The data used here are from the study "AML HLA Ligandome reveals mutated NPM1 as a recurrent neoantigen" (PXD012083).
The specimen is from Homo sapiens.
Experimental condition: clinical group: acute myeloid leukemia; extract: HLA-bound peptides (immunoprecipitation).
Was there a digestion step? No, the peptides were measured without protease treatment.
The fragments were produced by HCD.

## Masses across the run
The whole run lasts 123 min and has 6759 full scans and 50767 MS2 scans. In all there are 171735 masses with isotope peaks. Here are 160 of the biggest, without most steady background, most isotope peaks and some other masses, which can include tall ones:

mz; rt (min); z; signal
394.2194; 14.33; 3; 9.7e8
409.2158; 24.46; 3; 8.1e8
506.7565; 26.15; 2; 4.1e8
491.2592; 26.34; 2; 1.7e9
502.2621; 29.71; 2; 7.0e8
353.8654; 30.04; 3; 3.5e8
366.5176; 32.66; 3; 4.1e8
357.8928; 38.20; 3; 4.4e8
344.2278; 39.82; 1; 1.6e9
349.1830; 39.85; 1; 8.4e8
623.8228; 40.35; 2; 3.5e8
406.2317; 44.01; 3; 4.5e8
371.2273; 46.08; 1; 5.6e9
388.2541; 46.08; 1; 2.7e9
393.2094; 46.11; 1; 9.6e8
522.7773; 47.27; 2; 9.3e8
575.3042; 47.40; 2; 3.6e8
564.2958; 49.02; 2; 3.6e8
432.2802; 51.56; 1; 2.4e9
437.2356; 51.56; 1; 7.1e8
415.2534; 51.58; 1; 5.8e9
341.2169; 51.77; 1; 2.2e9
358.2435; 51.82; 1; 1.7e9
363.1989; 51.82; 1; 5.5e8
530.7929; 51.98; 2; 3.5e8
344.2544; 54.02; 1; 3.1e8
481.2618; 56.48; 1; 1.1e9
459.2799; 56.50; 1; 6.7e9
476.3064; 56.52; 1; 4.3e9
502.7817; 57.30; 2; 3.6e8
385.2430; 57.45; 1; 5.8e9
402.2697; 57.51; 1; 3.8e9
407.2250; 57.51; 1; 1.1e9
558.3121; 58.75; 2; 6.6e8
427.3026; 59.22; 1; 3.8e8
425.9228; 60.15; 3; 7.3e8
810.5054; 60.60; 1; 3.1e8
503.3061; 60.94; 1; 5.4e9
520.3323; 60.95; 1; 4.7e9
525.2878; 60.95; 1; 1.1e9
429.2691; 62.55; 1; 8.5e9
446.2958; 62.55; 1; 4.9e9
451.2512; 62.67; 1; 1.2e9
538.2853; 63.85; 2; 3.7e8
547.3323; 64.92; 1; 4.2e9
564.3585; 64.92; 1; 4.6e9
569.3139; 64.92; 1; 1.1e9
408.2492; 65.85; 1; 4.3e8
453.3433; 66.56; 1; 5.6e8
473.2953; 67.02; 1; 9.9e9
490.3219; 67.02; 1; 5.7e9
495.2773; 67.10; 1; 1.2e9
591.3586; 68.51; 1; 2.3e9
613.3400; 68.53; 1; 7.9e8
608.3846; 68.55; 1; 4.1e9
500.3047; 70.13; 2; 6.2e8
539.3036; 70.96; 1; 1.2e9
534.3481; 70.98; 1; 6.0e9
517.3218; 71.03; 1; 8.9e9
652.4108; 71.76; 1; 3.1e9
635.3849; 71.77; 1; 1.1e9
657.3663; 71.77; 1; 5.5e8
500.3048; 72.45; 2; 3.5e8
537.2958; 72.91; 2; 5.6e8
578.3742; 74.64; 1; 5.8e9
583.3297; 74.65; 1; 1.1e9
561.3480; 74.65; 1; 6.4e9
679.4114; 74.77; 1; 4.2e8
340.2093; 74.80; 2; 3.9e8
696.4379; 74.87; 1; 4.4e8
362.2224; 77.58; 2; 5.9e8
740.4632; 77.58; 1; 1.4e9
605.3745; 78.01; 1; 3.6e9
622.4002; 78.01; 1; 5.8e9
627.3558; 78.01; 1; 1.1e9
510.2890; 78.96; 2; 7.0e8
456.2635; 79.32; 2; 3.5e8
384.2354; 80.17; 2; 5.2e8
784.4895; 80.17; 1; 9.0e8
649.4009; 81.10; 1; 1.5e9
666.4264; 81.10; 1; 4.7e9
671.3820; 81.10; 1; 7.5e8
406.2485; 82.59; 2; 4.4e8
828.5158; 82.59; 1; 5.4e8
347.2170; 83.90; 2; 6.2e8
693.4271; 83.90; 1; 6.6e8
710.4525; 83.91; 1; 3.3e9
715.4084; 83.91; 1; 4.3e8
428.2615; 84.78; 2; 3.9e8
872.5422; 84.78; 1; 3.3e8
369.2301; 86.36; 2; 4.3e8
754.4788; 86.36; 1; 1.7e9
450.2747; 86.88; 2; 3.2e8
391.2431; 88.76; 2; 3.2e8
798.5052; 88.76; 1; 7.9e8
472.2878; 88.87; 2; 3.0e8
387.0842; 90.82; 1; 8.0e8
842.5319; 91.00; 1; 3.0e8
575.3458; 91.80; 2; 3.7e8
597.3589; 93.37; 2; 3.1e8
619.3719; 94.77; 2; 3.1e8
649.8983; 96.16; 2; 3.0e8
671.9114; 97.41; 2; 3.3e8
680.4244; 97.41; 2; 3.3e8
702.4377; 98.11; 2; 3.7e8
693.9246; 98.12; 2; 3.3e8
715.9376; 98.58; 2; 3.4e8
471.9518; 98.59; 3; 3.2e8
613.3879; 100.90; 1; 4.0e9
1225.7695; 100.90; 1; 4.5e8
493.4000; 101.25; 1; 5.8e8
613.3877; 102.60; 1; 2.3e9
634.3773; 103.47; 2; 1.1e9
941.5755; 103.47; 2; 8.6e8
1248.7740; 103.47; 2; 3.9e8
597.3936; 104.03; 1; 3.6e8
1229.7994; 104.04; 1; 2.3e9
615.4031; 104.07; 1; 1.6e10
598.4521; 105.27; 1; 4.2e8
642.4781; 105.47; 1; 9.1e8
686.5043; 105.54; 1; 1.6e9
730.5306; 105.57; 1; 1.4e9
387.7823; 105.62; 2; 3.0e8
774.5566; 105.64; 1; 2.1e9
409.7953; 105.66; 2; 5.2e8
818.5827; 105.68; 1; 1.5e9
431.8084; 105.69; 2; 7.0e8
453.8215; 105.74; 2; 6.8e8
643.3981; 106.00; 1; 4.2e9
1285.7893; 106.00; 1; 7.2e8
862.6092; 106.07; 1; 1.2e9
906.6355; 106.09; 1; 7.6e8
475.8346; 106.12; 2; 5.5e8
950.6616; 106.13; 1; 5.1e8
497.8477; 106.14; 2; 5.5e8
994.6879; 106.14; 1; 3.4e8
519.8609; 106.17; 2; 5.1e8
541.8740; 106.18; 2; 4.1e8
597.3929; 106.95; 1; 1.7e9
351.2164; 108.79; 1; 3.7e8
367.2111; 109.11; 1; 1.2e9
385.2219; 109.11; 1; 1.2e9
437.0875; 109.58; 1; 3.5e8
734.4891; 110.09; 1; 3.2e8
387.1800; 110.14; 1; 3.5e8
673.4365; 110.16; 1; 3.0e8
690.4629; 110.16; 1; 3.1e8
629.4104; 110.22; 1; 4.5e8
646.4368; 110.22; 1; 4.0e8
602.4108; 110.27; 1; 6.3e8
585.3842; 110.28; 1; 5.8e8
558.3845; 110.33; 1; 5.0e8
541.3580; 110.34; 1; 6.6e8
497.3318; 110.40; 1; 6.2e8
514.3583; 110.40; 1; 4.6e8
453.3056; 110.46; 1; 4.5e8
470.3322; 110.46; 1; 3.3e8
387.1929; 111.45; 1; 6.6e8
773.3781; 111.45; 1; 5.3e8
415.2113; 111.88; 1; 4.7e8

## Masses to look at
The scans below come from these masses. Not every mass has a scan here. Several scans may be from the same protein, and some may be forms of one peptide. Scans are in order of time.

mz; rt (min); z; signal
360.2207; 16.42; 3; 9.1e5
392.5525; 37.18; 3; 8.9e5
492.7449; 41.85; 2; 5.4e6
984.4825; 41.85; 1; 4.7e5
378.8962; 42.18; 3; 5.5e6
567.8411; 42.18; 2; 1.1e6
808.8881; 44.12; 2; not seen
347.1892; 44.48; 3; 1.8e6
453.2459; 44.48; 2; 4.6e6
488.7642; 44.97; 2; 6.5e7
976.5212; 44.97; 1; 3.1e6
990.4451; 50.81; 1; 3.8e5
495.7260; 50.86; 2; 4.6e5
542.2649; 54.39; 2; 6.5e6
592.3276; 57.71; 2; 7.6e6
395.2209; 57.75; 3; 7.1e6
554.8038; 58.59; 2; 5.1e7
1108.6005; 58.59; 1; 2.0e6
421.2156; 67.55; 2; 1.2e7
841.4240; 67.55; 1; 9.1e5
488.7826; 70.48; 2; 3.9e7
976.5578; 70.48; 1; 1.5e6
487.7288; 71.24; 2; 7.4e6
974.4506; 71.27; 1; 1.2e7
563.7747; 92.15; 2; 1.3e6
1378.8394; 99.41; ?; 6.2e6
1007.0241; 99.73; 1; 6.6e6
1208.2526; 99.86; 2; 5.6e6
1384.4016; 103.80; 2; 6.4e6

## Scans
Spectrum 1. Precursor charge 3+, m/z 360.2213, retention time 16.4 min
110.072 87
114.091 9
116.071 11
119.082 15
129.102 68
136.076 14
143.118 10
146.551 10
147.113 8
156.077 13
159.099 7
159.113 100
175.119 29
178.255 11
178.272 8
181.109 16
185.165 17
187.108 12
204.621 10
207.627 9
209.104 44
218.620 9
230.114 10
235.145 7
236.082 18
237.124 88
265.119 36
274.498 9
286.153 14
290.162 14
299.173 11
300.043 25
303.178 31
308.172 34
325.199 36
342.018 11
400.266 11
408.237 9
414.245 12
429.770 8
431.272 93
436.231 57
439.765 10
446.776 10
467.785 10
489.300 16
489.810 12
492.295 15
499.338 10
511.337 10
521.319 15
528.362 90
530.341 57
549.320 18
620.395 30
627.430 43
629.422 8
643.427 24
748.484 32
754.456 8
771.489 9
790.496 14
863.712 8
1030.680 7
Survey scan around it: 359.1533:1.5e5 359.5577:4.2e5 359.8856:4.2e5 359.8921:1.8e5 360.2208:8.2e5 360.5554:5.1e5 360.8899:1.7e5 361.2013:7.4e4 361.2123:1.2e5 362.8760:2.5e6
Suggested sequence: HAVQLVKQR (0.99)
Source protein: Tripeptidyl-peptidase 2 (TPP2, P29144)
Explained peaks:
ion	m/z
imm H	110.072
y1	175.119
a2	181.109
y3-NH3²⁺	207.627
b2	209.104
b4²⁺	218.620
y2-NH3	286.153
b3-H2O	290.162
int AVQ	299.173
y2	303.178
b3	308.172
a4	408.237
y3-NH3	414.245
y3	431.272
b4	436.231
a5	521.319
y4	530.341
b5	549.320
y5	643.427
y6-NH3	754.456
y6	771.489

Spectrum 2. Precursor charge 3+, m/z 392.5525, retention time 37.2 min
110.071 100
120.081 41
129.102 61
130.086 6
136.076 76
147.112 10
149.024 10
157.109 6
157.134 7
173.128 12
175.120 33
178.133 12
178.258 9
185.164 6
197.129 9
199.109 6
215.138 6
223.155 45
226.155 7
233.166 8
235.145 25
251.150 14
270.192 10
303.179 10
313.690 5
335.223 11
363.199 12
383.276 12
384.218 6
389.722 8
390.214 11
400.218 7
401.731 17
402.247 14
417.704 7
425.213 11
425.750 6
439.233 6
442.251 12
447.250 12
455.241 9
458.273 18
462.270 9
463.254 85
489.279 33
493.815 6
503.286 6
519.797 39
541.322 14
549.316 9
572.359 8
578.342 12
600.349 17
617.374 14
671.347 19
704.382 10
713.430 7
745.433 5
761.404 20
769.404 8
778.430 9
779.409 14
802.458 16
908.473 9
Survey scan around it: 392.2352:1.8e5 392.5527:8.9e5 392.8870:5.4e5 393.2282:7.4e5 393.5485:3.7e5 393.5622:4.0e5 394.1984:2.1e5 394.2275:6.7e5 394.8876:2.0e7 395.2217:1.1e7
Suggested sequence: HIFGYVRQR (0.99)
Source protein: Lysophosphatidic acid receptor 1 (LPAR1, Q92633)
Explained peaks:
ion	m/z
imm H	110.071
imm F	120.081
imm Y	136.076
y1-H2O	157.109
y1	175.120
a2	223.155
b2	251.150
y2	303.179
y6²⁺	389.722
y3-NH3	442.251
b4	455.241
y7²⁺	463.254
y8²⁺	519.797
y4-NH3	541.322
y5-NH3	704.382
y6-NH3	761.404
y6	778.430
y7-NH3	908.473

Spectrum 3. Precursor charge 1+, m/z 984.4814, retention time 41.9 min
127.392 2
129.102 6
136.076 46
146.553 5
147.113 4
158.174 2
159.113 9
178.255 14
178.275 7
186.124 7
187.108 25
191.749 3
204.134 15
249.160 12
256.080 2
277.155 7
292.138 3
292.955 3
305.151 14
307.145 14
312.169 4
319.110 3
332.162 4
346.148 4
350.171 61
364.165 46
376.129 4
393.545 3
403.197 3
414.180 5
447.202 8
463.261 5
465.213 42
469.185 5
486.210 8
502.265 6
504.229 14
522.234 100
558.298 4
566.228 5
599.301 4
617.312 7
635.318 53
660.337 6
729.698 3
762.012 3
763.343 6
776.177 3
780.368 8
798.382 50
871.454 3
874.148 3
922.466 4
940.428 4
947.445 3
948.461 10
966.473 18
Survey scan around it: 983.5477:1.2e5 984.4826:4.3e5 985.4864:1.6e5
Suggested sequence: SVYLGTGCGK (0.99)
Source protein: CDKN2A-interacting protein (CDKN2AIP, Q9NXV6)
Explained peaks:
ion	m/z
y1-H2O	129.102
imm Y	136.076
y1	147.113
a2	159.113
y2-H2O	186.124
b2	187.108
y2	204.134
int YL-CO	249.160
int YL	277.155
y3	307.145
int GTGC	319.110
b3	350.171
y4	364.165
y5-H2O	447.202
b4	463.261
y5	465.213
b5-H2O	502.265
y6-H2O	504.229
y6	522.234
y7-H2O	617.312
y7	635.318
b7-H2O	660.337
b8-H2O	763.343
y8-H2O	780.368
y8	798.382
precursor-H2O	966.473

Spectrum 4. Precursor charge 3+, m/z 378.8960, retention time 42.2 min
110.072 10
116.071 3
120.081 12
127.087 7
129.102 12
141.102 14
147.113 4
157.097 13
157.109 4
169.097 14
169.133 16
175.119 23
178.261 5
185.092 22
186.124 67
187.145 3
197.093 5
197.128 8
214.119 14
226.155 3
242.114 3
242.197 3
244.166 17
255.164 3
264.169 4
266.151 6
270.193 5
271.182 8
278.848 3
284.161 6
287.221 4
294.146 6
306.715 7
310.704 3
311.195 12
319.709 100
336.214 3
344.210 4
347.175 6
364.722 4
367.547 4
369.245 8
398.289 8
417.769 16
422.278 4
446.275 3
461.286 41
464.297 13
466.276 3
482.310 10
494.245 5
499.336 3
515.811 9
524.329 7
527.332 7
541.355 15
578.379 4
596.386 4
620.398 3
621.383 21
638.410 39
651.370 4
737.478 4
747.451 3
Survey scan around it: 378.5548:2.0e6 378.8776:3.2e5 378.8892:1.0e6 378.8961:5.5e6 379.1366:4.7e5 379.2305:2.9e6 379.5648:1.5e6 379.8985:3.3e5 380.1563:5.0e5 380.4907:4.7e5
Suggested sequence: NVSPVPPLRR (0.99)
Source protein: Histone-lysine N-methyltransferase KMT5C (KMT5C, Q86Y97)
Explained peaks:
ion	m/z
int SP-CO	157.097
y1-H2O	157.109
int PV-CO	169.133
y1	175.119
int SP	185.092
a2	186.124
b2-NH3	197.093
int PV	197.128
b2	214.119
int LR-CO	242.197
int VSP-H2O	266.151
int LR	270.193
y4²⁺	271.182
y7³⁺	278.848
int VSP	284.161
y5-NH3²⁺	311.195
y5²⁺	319.709
y6²⁺	369.245
y7²⁺	417.769
y8²⁺	461.286
int PPLR	464.297
y4-NH3	524.329
y4	541.355
y5-NH3	621.383
y5	638.410
y6	737.478

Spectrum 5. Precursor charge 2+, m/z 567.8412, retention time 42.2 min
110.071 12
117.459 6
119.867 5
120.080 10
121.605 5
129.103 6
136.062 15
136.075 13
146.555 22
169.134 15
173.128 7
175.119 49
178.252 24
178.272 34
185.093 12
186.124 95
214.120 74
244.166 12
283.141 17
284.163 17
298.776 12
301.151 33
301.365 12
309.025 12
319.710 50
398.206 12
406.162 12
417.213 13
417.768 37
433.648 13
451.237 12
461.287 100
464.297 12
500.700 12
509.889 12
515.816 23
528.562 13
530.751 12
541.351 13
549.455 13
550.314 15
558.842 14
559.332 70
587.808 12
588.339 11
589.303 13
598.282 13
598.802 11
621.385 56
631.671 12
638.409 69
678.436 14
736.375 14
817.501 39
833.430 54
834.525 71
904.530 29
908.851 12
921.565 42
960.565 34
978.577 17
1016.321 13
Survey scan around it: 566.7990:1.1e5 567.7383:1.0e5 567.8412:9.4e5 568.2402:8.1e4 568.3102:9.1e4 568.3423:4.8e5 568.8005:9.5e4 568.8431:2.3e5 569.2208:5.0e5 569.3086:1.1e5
Same neutral mass as scan 4, at another charge and at about the same time. Recurring here: that scan's b2, y1, y4, y5, y5²⁺, y7²⁺ and y8²⁺.
Suggested sequence: NVSPVPPLRR (0.99)
Source protein: Histone-lysine N-methyltransferase KMT5C (KMT5C, Q86Y97)
Explained peaks:
ion	m/z
y1	175.119
int SP	185.093
a2	186.124
b2	214.120
b3-H2O	283.141
int VSP	284.163
b3	301.151
y5²⁺	319.710
b4	398.206
y7²⁺	417.768
y8²⁺	461.287
int PPLR	464.297
y4	541.351
precursor-H2O²⁺	558.842
precursor-NH3²⁺	559.332
y5-NH3	621.385
y5	638.409
y7-NH3	817.501
y7	834.525
y8-NH3	904.530
y8	921.565
b9	960.565

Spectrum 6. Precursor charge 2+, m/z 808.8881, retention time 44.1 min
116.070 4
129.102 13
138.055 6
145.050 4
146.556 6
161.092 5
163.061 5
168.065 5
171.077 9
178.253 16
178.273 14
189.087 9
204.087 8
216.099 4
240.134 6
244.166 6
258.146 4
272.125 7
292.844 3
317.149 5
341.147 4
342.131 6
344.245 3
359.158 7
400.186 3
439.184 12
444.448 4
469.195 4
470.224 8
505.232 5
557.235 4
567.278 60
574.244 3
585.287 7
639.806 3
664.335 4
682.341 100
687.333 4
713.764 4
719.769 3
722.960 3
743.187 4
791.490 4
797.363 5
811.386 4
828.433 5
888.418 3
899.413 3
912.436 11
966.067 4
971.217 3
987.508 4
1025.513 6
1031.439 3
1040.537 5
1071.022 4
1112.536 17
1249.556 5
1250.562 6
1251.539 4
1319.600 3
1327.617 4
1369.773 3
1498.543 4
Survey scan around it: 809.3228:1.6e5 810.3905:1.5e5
Suggested sequence: TSTSQSLTEPPDEKP (0.99)
Source protein: Late secretory pathway protein AVL9 homolog (AVL9, Q8NBF6)
Explained peaks:
ion	m/z
y1	116.070
a2	161.092
b2-H2O	171.077
b2	189.087
int SQ	216.099
int EK-H2O	240.134
y2	244.166
int EK	258.146
b3-H2O	272.125
int TSQ	317.149
int PDE	342.131
b4-H2O	359.158
int EPPD	439.184
y4-H2O	470.224
b5	505.232
y5-H2O	567.278
b6-H2O	574.244
y5	585.287
y12²⁺	664.335
y6	682.341
b7-H2O	687.333
y7	811.386
y8	912.436
y9	1025.513
y10	1112.536
y12	1327.617

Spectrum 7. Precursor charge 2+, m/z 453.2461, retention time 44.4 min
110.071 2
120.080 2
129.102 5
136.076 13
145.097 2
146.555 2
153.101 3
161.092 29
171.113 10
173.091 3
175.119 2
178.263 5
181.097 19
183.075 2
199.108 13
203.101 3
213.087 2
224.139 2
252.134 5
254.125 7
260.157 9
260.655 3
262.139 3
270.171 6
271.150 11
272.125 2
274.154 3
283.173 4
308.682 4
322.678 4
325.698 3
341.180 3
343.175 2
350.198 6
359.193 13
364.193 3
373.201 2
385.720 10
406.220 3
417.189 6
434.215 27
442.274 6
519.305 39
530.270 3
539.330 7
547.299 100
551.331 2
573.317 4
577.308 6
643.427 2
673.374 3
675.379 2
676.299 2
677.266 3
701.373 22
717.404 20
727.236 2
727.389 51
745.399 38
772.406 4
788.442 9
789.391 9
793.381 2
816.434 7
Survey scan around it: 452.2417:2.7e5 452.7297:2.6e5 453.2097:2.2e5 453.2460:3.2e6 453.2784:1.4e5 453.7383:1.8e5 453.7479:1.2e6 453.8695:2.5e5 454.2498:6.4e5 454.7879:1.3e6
Suggested sequence: NRYIPTAA (0.99)
Source protein: Protein transport protein Sec61 subunit alpha isoform 1 (SEC61A1, P61619) (or a close relative)
Explained peaks:
ion	m/z
imm Y	136.076
int TA-CO	145.097
y2	161.092
int PT-CO	171.113
int TA	173.091
int PT-H2O	181.097
int PT	199.108
b2-NH3	254.125
y3	262.139
b2	271.150
b4²⁺	274.154
b5²⁺	322.678
y4-H2O	341.180
y4	359.193
b6-H2O²⁺	364.193
b6²⁺	373.201
a3	406.220
b3-NH3	417.189
b3	434.215
a4	519.305
b4-NH3	530.270
b4	547.299
a6	717.404
b6-H2O	727.389
b6	745.399
a7	788.442
b7	816.434

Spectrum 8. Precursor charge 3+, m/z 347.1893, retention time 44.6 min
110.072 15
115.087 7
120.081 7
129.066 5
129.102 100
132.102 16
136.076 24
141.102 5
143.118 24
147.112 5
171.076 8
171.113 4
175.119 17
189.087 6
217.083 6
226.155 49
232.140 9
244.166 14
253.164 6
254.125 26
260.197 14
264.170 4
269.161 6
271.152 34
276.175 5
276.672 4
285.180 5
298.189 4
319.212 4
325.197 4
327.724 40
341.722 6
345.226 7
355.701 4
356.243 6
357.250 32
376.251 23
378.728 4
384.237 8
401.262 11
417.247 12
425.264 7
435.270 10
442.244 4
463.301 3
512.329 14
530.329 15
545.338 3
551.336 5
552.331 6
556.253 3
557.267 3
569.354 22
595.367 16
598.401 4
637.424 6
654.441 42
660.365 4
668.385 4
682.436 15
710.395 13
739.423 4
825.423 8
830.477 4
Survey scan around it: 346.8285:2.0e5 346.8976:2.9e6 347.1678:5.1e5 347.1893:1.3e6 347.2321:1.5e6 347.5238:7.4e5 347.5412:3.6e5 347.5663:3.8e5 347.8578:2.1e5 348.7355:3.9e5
Suggested sequence: ITDDGIRHL (0.90)
Source protein: F-box/LRR-repeat protein 20 (FBXL20, Q96IG2)
Explained peaks:
ion	m/z
imm H	110.072
y1	132.102
y2	269.161
y5²⁺	298.189
y6²⁺	355.701
y3	425.264
y5	595.367
y6	710.395
y7	825.423
Likely interfering peptide: NRIKGIPKL (3+), giving y2 260.197, b2 271.152, y3 357.250, b3 384.237, b4 512.329, b5 569.354, b6 682.436

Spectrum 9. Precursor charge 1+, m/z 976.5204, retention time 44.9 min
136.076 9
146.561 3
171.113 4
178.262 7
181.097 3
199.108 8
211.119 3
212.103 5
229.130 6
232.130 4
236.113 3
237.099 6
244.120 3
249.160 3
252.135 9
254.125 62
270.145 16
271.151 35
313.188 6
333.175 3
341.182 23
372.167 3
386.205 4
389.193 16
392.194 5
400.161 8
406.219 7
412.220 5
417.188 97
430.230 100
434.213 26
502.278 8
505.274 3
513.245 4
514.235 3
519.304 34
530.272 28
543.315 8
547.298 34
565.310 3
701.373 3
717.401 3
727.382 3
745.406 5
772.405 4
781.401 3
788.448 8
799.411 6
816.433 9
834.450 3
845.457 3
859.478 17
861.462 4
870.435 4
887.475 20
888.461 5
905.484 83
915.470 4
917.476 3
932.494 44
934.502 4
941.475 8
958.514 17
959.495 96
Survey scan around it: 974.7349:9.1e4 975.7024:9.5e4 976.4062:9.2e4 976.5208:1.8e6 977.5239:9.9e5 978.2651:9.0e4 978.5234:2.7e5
Relative to scan 7, this peptide measures about 71.04 Da heavier. Recurring here: scan 7's b2, b3, b4, b6 and b7. Moved by the same mass: scan 7's y2 to 232.130 (y3 here), y3 to 333.175 (y4 here), y4 to 430.230 (y5 here).
Suggested sequence: NRYIPTAAA (0.99)
Source protein: Protein transport protein Sec61 subunit alpha isoform 1 (SEC61A1, P61619) (or a close relative)
Explained peaks:
ion	m/z
imm Y	136.076
int PT-CO	171.113
int PT-H2O	181.097
int PT	199.108
y3	232.130
int PTA-H2O	252.135
int PTA	270.145
b2	271.151
y4	333.175
int PTAA	341.182
a3	406.219
y5-H2O	412.220
y5	430.230
b3	434.213
a4	519.304
b4-NH3	530.272
y6	543.315
b4	547.298
a6	717.401
b6-H2O	727.382
b6	745.406
b7-NH3	799.411
b7	816.433
y8-NH3	845.457
a8	859.478
b8-NH3	870.435
b8	887.475
precursor-H2O	958.514
precursor-NH3	959.495

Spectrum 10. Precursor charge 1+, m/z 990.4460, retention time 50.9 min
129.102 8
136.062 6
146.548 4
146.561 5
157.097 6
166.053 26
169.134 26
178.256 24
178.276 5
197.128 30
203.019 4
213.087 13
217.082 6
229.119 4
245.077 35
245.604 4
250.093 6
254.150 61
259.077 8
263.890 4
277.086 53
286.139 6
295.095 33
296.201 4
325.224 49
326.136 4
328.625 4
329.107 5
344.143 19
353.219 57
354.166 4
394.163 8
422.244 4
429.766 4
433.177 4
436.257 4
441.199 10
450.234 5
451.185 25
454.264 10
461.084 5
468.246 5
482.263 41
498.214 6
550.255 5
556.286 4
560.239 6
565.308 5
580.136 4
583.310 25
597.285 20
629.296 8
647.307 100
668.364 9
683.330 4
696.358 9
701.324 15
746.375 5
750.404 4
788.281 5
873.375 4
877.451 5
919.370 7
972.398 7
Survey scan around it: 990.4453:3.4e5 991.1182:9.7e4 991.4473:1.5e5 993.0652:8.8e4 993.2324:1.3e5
Suggested sequence: DEVPVGVEM(+15.99) (0.99)
Source protein: Zinc finger MYM-type protein 4 (ZMYM4, Q5VZL5)
Explained peaks:
ion	m/z
y1	166.053
a2	217.082
b2	245.077
int PVG	254.150
y2-H2O	277.086
int GVE	286.139
y2	295.095
b3	344.143
int VPVG	353.219
y3	394.163
y4-H2O	433.177
b4	441.199
y4	451.185
int PVGVE	482.263
y5	550.255
y6-CH4SO	583.310
b6	597.285
y6-H2O	629.296
y6	647.307
a7	668.364
b7	696.358
y7	746.375

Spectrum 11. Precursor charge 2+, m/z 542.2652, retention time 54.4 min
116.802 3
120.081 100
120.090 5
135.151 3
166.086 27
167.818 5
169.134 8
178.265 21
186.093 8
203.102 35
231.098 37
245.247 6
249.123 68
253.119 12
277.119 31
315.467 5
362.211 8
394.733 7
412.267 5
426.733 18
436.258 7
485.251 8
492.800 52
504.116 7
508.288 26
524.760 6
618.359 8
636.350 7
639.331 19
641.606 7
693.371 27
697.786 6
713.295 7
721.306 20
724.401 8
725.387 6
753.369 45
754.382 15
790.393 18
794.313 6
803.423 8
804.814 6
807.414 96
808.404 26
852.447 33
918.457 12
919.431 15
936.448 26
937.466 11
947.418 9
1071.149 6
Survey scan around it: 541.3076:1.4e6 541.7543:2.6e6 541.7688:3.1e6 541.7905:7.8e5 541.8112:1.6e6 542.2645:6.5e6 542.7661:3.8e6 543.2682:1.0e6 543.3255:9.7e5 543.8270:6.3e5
Suggested sequence: FENGQRVSF (0.99)
Source protein: C-type lectin domain family 11 member A (CLEC11A, Q9Y240)
Explained peaks:
ion	m/z
imm F	120.081
y1	166.086
a2	249.123
y2	253.119
b2	277.119
y4	508.288
y5	636.350
y6	693.371
y7-NH3	790.393
y7	807.414
y8-NH3	919.431
y8	936.448

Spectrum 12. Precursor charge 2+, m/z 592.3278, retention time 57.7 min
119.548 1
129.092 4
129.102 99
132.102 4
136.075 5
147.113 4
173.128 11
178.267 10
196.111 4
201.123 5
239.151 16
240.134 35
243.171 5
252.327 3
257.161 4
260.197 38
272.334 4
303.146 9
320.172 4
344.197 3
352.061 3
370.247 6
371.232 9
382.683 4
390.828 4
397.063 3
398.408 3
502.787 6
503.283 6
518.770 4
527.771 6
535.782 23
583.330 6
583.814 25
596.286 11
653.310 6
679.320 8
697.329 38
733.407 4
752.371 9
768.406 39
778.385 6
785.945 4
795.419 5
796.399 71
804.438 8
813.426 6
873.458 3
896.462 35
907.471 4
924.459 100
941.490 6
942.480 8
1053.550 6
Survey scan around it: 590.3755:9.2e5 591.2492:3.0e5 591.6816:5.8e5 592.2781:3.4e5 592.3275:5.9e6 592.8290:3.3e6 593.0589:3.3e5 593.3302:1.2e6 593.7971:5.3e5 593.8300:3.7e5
Suggested sequence: YRFETVQKL (0.99)
Source protein: Copine-1 (CPNE1, Q99829)
Explained peaks:
ion	m/z
y1	132.102
imm Y	136.075
int TV-CO	173.128
int TV	201.123
y2-NH3	243.171
int QK	257.161
y2	260.197
b2-NH3	303.146
b2	320.172
y3-H2O	370.247
y3-NH3	371.232
precursor-NH3²⁺	583.814
b4	596.286
b5-H2O	679.320
b5	697.329
a6	768.406
b6-H2O	778.385
b6	796.399
a7	896.462
b7	924.459

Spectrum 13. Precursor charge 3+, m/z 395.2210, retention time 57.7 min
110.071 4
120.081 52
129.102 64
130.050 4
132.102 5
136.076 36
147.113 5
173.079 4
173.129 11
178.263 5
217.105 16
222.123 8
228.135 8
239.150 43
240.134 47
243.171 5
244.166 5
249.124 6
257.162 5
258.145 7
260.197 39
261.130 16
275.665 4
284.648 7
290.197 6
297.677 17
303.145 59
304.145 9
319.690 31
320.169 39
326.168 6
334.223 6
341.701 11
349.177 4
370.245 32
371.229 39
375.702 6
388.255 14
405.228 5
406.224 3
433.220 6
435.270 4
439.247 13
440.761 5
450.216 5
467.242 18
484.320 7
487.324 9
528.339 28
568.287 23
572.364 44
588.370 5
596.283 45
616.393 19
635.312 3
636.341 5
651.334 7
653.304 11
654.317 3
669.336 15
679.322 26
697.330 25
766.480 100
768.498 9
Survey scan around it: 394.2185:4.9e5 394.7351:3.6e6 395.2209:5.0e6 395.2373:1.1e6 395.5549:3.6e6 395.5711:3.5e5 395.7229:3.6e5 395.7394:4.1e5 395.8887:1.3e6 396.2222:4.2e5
The same neutral mass as scan 12, in a different charge state and at about the same time. Shared peaks include scan 12's b2, b4, b5, y1 and y2.
Suggested sequence: YRFETVQKL (0.99)
Source protein: Copine-1 (CPNE1, Q99829)
Explained peaks:
ion	m/z
imm F	120.081
y1	132.102
imm Y	136.076
y2-NH3	243.171
y4²⁺	244.166
y2	260.197
b2-NH3	303.145
b2	320.169
y3-H2O	370.245
y3-NH3	371.229
y3	388.255
int RFE	433.220
a3	439.247
b3-NH3	450.216
b3	467.242
y4	487.324
a4	568.287
y5	588.370
b4	596.283
a5	669.336
b5-H2O	679.322
b5	697.330

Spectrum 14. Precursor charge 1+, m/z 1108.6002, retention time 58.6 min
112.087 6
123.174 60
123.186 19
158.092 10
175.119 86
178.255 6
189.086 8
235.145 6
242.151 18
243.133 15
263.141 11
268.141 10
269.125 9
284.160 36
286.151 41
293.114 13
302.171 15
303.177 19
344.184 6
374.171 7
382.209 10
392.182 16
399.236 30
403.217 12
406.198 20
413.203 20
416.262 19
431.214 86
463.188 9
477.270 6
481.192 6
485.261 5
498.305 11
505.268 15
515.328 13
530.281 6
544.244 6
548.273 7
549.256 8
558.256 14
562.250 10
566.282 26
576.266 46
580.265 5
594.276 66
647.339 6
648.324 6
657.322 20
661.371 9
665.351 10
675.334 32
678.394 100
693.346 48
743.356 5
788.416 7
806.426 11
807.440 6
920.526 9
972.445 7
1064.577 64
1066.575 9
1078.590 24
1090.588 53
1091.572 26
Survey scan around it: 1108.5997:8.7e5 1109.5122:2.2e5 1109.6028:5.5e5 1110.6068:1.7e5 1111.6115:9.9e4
Suggested sequence: STIEYVIQR (0.99)
Source protein: Protein transport protein Sec23B (SEC23B, Q15437)
Explained peaks:
ion	m/z
imm R-NH3	112.087
y1	175.119
b2	189.086
int YV-CO	235.145
int IQ	242.151
int IE	243.133
int YV	263.141
int EY	293.114
b3	302.171
y2	303.177
int TIE	344.184
int EYV-H2O	374.171
int EYV	392.182
a4	403.217
int IEY	406.198
b4-H2O	413.203
y3	416.262
b4	431.214
y4-NH3	498.305
int IEYV	505.268
y4	515.328
a5	566.282
b5-H2O	576.266
b5	594.276
y5-NH3	661.371
a6	665.351
b6-H2O	675.334
y5	678.394
b6	693.346
b7-H2O	788.416
b7	806.426
y6	807.440
y7	920.526
precursor-H2O	1090.588
precursor-NH3	1091.572

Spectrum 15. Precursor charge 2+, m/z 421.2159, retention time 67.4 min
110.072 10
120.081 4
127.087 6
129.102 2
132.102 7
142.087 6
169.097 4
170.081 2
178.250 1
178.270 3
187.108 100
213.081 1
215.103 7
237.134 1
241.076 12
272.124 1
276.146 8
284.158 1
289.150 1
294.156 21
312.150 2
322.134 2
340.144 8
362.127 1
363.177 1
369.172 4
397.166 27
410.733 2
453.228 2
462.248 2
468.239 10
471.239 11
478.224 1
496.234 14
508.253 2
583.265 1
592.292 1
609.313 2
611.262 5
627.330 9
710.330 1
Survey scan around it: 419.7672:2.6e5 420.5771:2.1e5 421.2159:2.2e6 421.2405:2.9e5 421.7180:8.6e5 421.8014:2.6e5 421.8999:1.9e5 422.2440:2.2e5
Suggested sequence: DVGVHCVL (0.99)
Source protein: Ribonuclease inhibitor (RNH1, P13489)
Explained peaks:
ion	m/z
imm H	110.072
y1	132.102
a2	187.108
int HC-CO	213.081
b2	215.103
int VH	237.134
int HC	241.076
b3	272.124
int GVH	294.156
int VHC	340.144
int GVHC	397.166
y4-H2O	453.228
y4	471.239
b5	508.253
a6	583.265
b6	611.262
y6	627.330
b7	710.330

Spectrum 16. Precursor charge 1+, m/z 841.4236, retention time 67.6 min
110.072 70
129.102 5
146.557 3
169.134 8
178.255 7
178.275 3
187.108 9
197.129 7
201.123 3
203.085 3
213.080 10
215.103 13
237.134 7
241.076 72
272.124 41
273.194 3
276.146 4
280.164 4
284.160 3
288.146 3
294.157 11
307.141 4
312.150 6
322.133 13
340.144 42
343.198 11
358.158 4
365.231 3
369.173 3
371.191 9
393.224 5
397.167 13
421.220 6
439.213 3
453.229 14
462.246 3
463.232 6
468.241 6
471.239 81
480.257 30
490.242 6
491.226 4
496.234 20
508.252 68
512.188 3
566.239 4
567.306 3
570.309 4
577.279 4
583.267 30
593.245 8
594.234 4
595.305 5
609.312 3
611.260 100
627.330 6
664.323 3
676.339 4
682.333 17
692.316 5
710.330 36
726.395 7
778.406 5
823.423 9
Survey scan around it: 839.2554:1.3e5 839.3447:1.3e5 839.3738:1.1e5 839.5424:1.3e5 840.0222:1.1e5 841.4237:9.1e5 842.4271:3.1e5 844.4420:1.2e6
The same neutral mass as scan 15, in a different charge state and at about the same time. Shared peaks include scan 15's b2, b3, b5, b6, b7, y4 and y6.
Suggested sequence: DVGVHCVL (0.99)
Source protein: Ribonuclease inhibitor (RNH1, P13489)
Explained peaks:
ion	m/z
imm H	110.072
a2	187.108
int CV	203.085
int HC-CO	213.080
b2	215.103
int VH	237.134
int HC	241.076
b3	272.124
int GVH	294.157
int VHC	340.144
a4	343.198
b4	371.191
int VGVH	393.224
int GVHC	397.167
int VHCV	439.213
y4-H2O	453.229
y4	471.239
a5	480.257
b5-H2O	490.242
b5	508.252
y5	570.309
a6	583.267
b6-H2O	593.245
b6	611.260
y6	627.330
a7	682.333
b7-H2O	692.316
b7	710.330
y7	726.395

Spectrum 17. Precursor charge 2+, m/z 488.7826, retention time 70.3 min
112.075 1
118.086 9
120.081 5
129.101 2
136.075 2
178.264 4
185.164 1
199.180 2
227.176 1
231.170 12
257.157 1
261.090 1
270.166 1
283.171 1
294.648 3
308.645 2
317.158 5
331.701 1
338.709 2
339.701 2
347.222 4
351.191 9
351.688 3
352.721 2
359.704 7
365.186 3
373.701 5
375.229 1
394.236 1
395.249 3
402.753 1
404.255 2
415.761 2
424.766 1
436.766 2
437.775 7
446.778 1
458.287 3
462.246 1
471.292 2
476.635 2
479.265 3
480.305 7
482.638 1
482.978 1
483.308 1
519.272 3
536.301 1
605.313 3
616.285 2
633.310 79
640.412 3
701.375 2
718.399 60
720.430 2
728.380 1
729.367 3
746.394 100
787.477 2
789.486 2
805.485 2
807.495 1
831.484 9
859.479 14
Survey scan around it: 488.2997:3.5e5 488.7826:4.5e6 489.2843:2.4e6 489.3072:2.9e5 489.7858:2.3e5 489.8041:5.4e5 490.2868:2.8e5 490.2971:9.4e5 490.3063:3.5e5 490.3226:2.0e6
Suggested sequence: ARFSGNLLV (0.99)
Source protein: Protein transport protein Sec61 subunit alpha isoform 1 (SEC61A1, P61619)
Explained peaks:
ion	m/z
y1	118.086
imm F	120.081
int LL-CO	199.180
int LL	227.176
y2	231.170
b6-NH3²⁺	308.645
b6²⁺	317.158
a3	347.222
b7-NH3²⁺	365.186
b7²⁺	373.701
b4	462.246
b5	519.272
a6	605.313
b6-NH3	616.285
b6	633.310
a7	718.399
b7-H2O	728.380
b7-NH3	729.367
b7	746.394
a8	831.484
b8	859.479

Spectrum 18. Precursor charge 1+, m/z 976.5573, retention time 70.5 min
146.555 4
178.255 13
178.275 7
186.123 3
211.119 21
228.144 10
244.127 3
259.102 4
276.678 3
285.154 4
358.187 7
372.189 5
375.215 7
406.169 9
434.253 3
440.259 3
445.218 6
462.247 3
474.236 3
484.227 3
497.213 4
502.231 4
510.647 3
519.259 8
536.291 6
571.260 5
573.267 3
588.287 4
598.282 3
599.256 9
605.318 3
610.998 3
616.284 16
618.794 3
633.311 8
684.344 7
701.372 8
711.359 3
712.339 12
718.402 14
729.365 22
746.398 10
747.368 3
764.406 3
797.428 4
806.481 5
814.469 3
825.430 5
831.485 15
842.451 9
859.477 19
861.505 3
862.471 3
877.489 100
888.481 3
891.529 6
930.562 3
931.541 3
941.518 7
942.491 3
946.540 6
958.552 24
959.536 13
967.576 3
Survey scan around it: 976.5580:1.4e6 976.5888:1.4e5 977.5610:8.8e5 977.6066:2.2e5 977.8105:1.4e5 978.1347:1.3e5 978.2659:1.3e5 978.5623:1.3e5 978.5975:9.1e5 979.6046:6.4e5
Same neutral mass as scan 17, at another charge and at about the same time. The peaks in common include that scan's b4, b5, b6, b7 and b8.
Suggested sequence: ARFSGNLLV (0.99)
Source protein: Protein transport protein Sec61 subunit alpha isoform 1 (SEC61A1, P61619)
Explained peaks:
ion	m/z
b2	228.144
int SGN	259.102
int GNL	285.154
int SGNL	372.189
b3	375.215
int FSGN	406.169
a4	434.253
b4-NH3	445.218
b4	462.247
b5	519.259
a6	605.318
b6-NH3	616.284
b6	633.311
a7	718.402
b7-NH3	729.365
b7	746.398
a8	831.485
b8-NH3	842.451
b8	859.477
y8-NH3	888.481
precursor-H2O	958.552
precursor-NH3	959.536

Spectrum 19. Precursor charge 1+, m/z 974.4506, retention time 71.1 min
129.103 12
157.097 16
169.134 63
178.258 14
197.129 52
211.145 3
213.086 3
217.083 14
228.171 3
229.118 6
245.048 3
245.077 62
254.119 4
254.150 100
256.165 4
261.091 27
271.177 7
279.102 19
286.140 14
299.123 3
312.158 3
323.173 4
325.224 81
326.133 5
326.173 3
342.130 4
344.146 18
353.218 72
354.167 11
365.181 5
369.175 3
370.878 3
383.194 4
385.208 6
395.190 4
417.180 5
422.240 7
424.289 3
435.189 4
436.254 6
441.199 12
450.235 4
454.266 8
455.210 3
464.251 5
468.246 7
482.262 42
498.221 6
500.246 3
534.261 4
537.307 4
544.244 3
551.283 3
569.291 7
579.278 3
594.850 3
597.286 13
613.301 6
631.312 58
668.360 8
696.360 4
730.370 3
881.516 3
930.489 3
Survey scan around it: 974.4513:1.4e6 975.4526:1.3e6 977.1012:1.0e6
Relative to scan 10, the neutral mass is about 16.00 Da lighter. Recurring here: that scan's b2, b3, b4, b6 and b7. Shifted by that mass: that scan's y2 to 279.102, y4 to 435.189, y5 to 534.261, y6 to 631.312.
Suggested sequence: DEVPVGVEM (0.99)
Source protein: Zinc finger MYM-type protein 4 (ZMYM4, Q5VZL5)
Explained peaks:
ion	m/z
a2	217.083
b2	245.077
int PVG	254.150
int VGV	256.165
y2-H2O	261.091
y2	279.102
int GVE	286.140
int EVP	326.173
b3	344.146
int VPVG	353.218
int VGVE	385.208
y4-H2O	417.180
y4	435.189
b4	441.199
int PVGVE	482.262
y5	534.261
a6	569.291
b6-H2O	579.278
b6	597.286
y6-H2O	613.301
y6	631.312
a7	668.360
b7	696.360

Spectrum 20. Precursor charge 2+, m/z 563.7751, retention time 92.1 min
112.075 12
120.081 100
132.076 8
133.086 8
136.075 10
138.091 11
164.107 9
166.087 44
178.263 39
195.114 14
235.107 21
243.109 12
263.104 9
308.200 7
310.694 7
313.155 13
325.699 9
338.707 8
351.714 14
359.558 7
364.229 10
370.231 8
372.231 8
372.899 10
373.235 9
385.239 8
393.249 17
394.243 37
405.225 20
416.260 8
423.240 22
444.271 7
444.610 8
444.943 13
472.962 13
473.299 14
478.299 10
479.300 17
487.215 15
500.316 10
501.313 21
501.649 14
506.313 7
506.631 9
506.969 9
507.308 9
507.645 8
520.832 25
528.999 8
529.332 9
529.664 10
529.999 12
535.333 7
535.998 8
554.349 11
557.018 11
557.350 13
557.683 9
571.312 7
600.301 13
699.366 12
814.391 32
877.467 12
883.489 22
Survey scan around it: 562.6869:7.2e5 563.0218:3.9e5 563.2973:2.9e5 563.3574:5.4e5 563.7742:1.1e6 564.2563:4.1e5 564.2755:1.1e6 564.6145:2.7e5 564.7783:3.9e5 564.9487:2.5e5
Suggested sequence: NEKDIVDFF (0.99)
Source protein: G-rich sequence factor 1 (GRSF1, Q12849)
Explained peaks:
ion	m/z
imm F	120.081
y1	166.087
b4-H2O²⁺	235.107
y2	313.155
b4	487.215
b5	600.301
b6	699.366
b7	814.391

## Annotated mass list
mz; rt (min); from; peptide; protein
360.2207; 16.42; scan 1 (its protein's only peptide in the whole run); HAVQLVKQR; TPP2 (rests on one peptide)
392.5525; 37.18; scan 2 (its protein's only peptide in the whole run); HIFGYVRQR; LPAR1 (rests on one peptide)
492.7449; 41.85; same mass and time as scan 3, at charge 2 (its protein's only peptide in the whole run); SVYLGTGCGK; CDKN2AIP (rests on one peptide)
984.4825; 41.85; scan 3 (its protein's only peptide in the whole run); SVYLGTGCGK; CDKN2AIP (rests on one peptide)
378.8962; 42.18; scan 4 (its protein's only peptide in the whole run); NVSPVPPLRR; KMT5C (rests on one peptide)
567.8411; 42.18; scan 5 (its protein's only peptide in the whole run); NVSPVPPLRR; KMT5C (rests on one peptide)
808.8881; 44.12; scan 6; TSTSQSLTEPPDEKP; AVL9
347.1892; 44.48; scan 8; ITDDGIRHL; FBXL20
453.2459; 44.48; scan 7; NRYIPTAA; SEC61A1 (or a close relative)
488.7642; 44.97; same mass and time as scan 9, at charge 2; NRYIPTAAA; SEC61A1 (or a close relative)
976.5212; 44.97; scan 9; NRYIPTAAA; SEC61A1 (or a close relative)
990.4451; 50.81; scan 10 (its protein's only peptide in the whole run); DEVPVGVEM(+15.99); ZMYM4 (rests on one peptide)
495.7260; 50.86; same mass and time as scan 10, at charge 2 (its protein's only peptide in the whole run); DEVPVGVEM(+15.99); ZMYM4 (rests on one peptide)
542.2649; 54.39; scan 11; FENGQRVSF; CLEC11A
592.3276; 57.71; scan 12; YRFETVQKL; CPNE1
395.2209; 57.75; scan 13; YRFETVQKL; CPNE1
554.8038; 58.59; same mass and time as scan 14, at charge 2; STIEYVIQR; SEC23B
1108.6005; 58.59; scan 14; STIEYVIQR; SEC23B
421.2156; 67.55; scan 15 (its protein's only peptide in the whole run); DVGVHCVL; RNH1 (rests on one peptide)
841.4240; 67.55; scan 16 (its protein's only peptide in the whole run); DVGVHCVL; RNH1 (rests on one peptide)
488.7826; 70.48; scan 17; ARFSGNLLV; SEC61A1
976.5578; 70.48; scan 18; ARFSGNLLV; SEC61A1
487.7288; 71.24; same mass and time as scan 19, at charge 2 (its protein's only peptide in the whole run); DEVPVGVEM; ZMYM4 (rests on one peptide)
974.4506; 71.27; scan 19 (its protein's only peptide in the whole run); DEVPVGVEM; ZMYM4 (rests on one peptide)
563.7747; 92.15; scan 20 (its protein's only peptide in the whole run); NEKDIVDFF; GRSF1 (rests on one peptide)
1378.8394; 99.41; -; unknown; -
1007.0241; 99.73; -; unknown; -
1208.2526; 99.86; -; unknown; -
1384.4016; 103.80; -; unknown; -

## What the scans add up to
- Scans 7, 9, 17 and 18: 3 peptides of Protein transport protein Sec61 subunit alpha isoform 1 (SEC61A1, P61619). These scans cover residues 310-318 and 414-422 of its 476 residues. 2 of the peptides could also come from a close relative.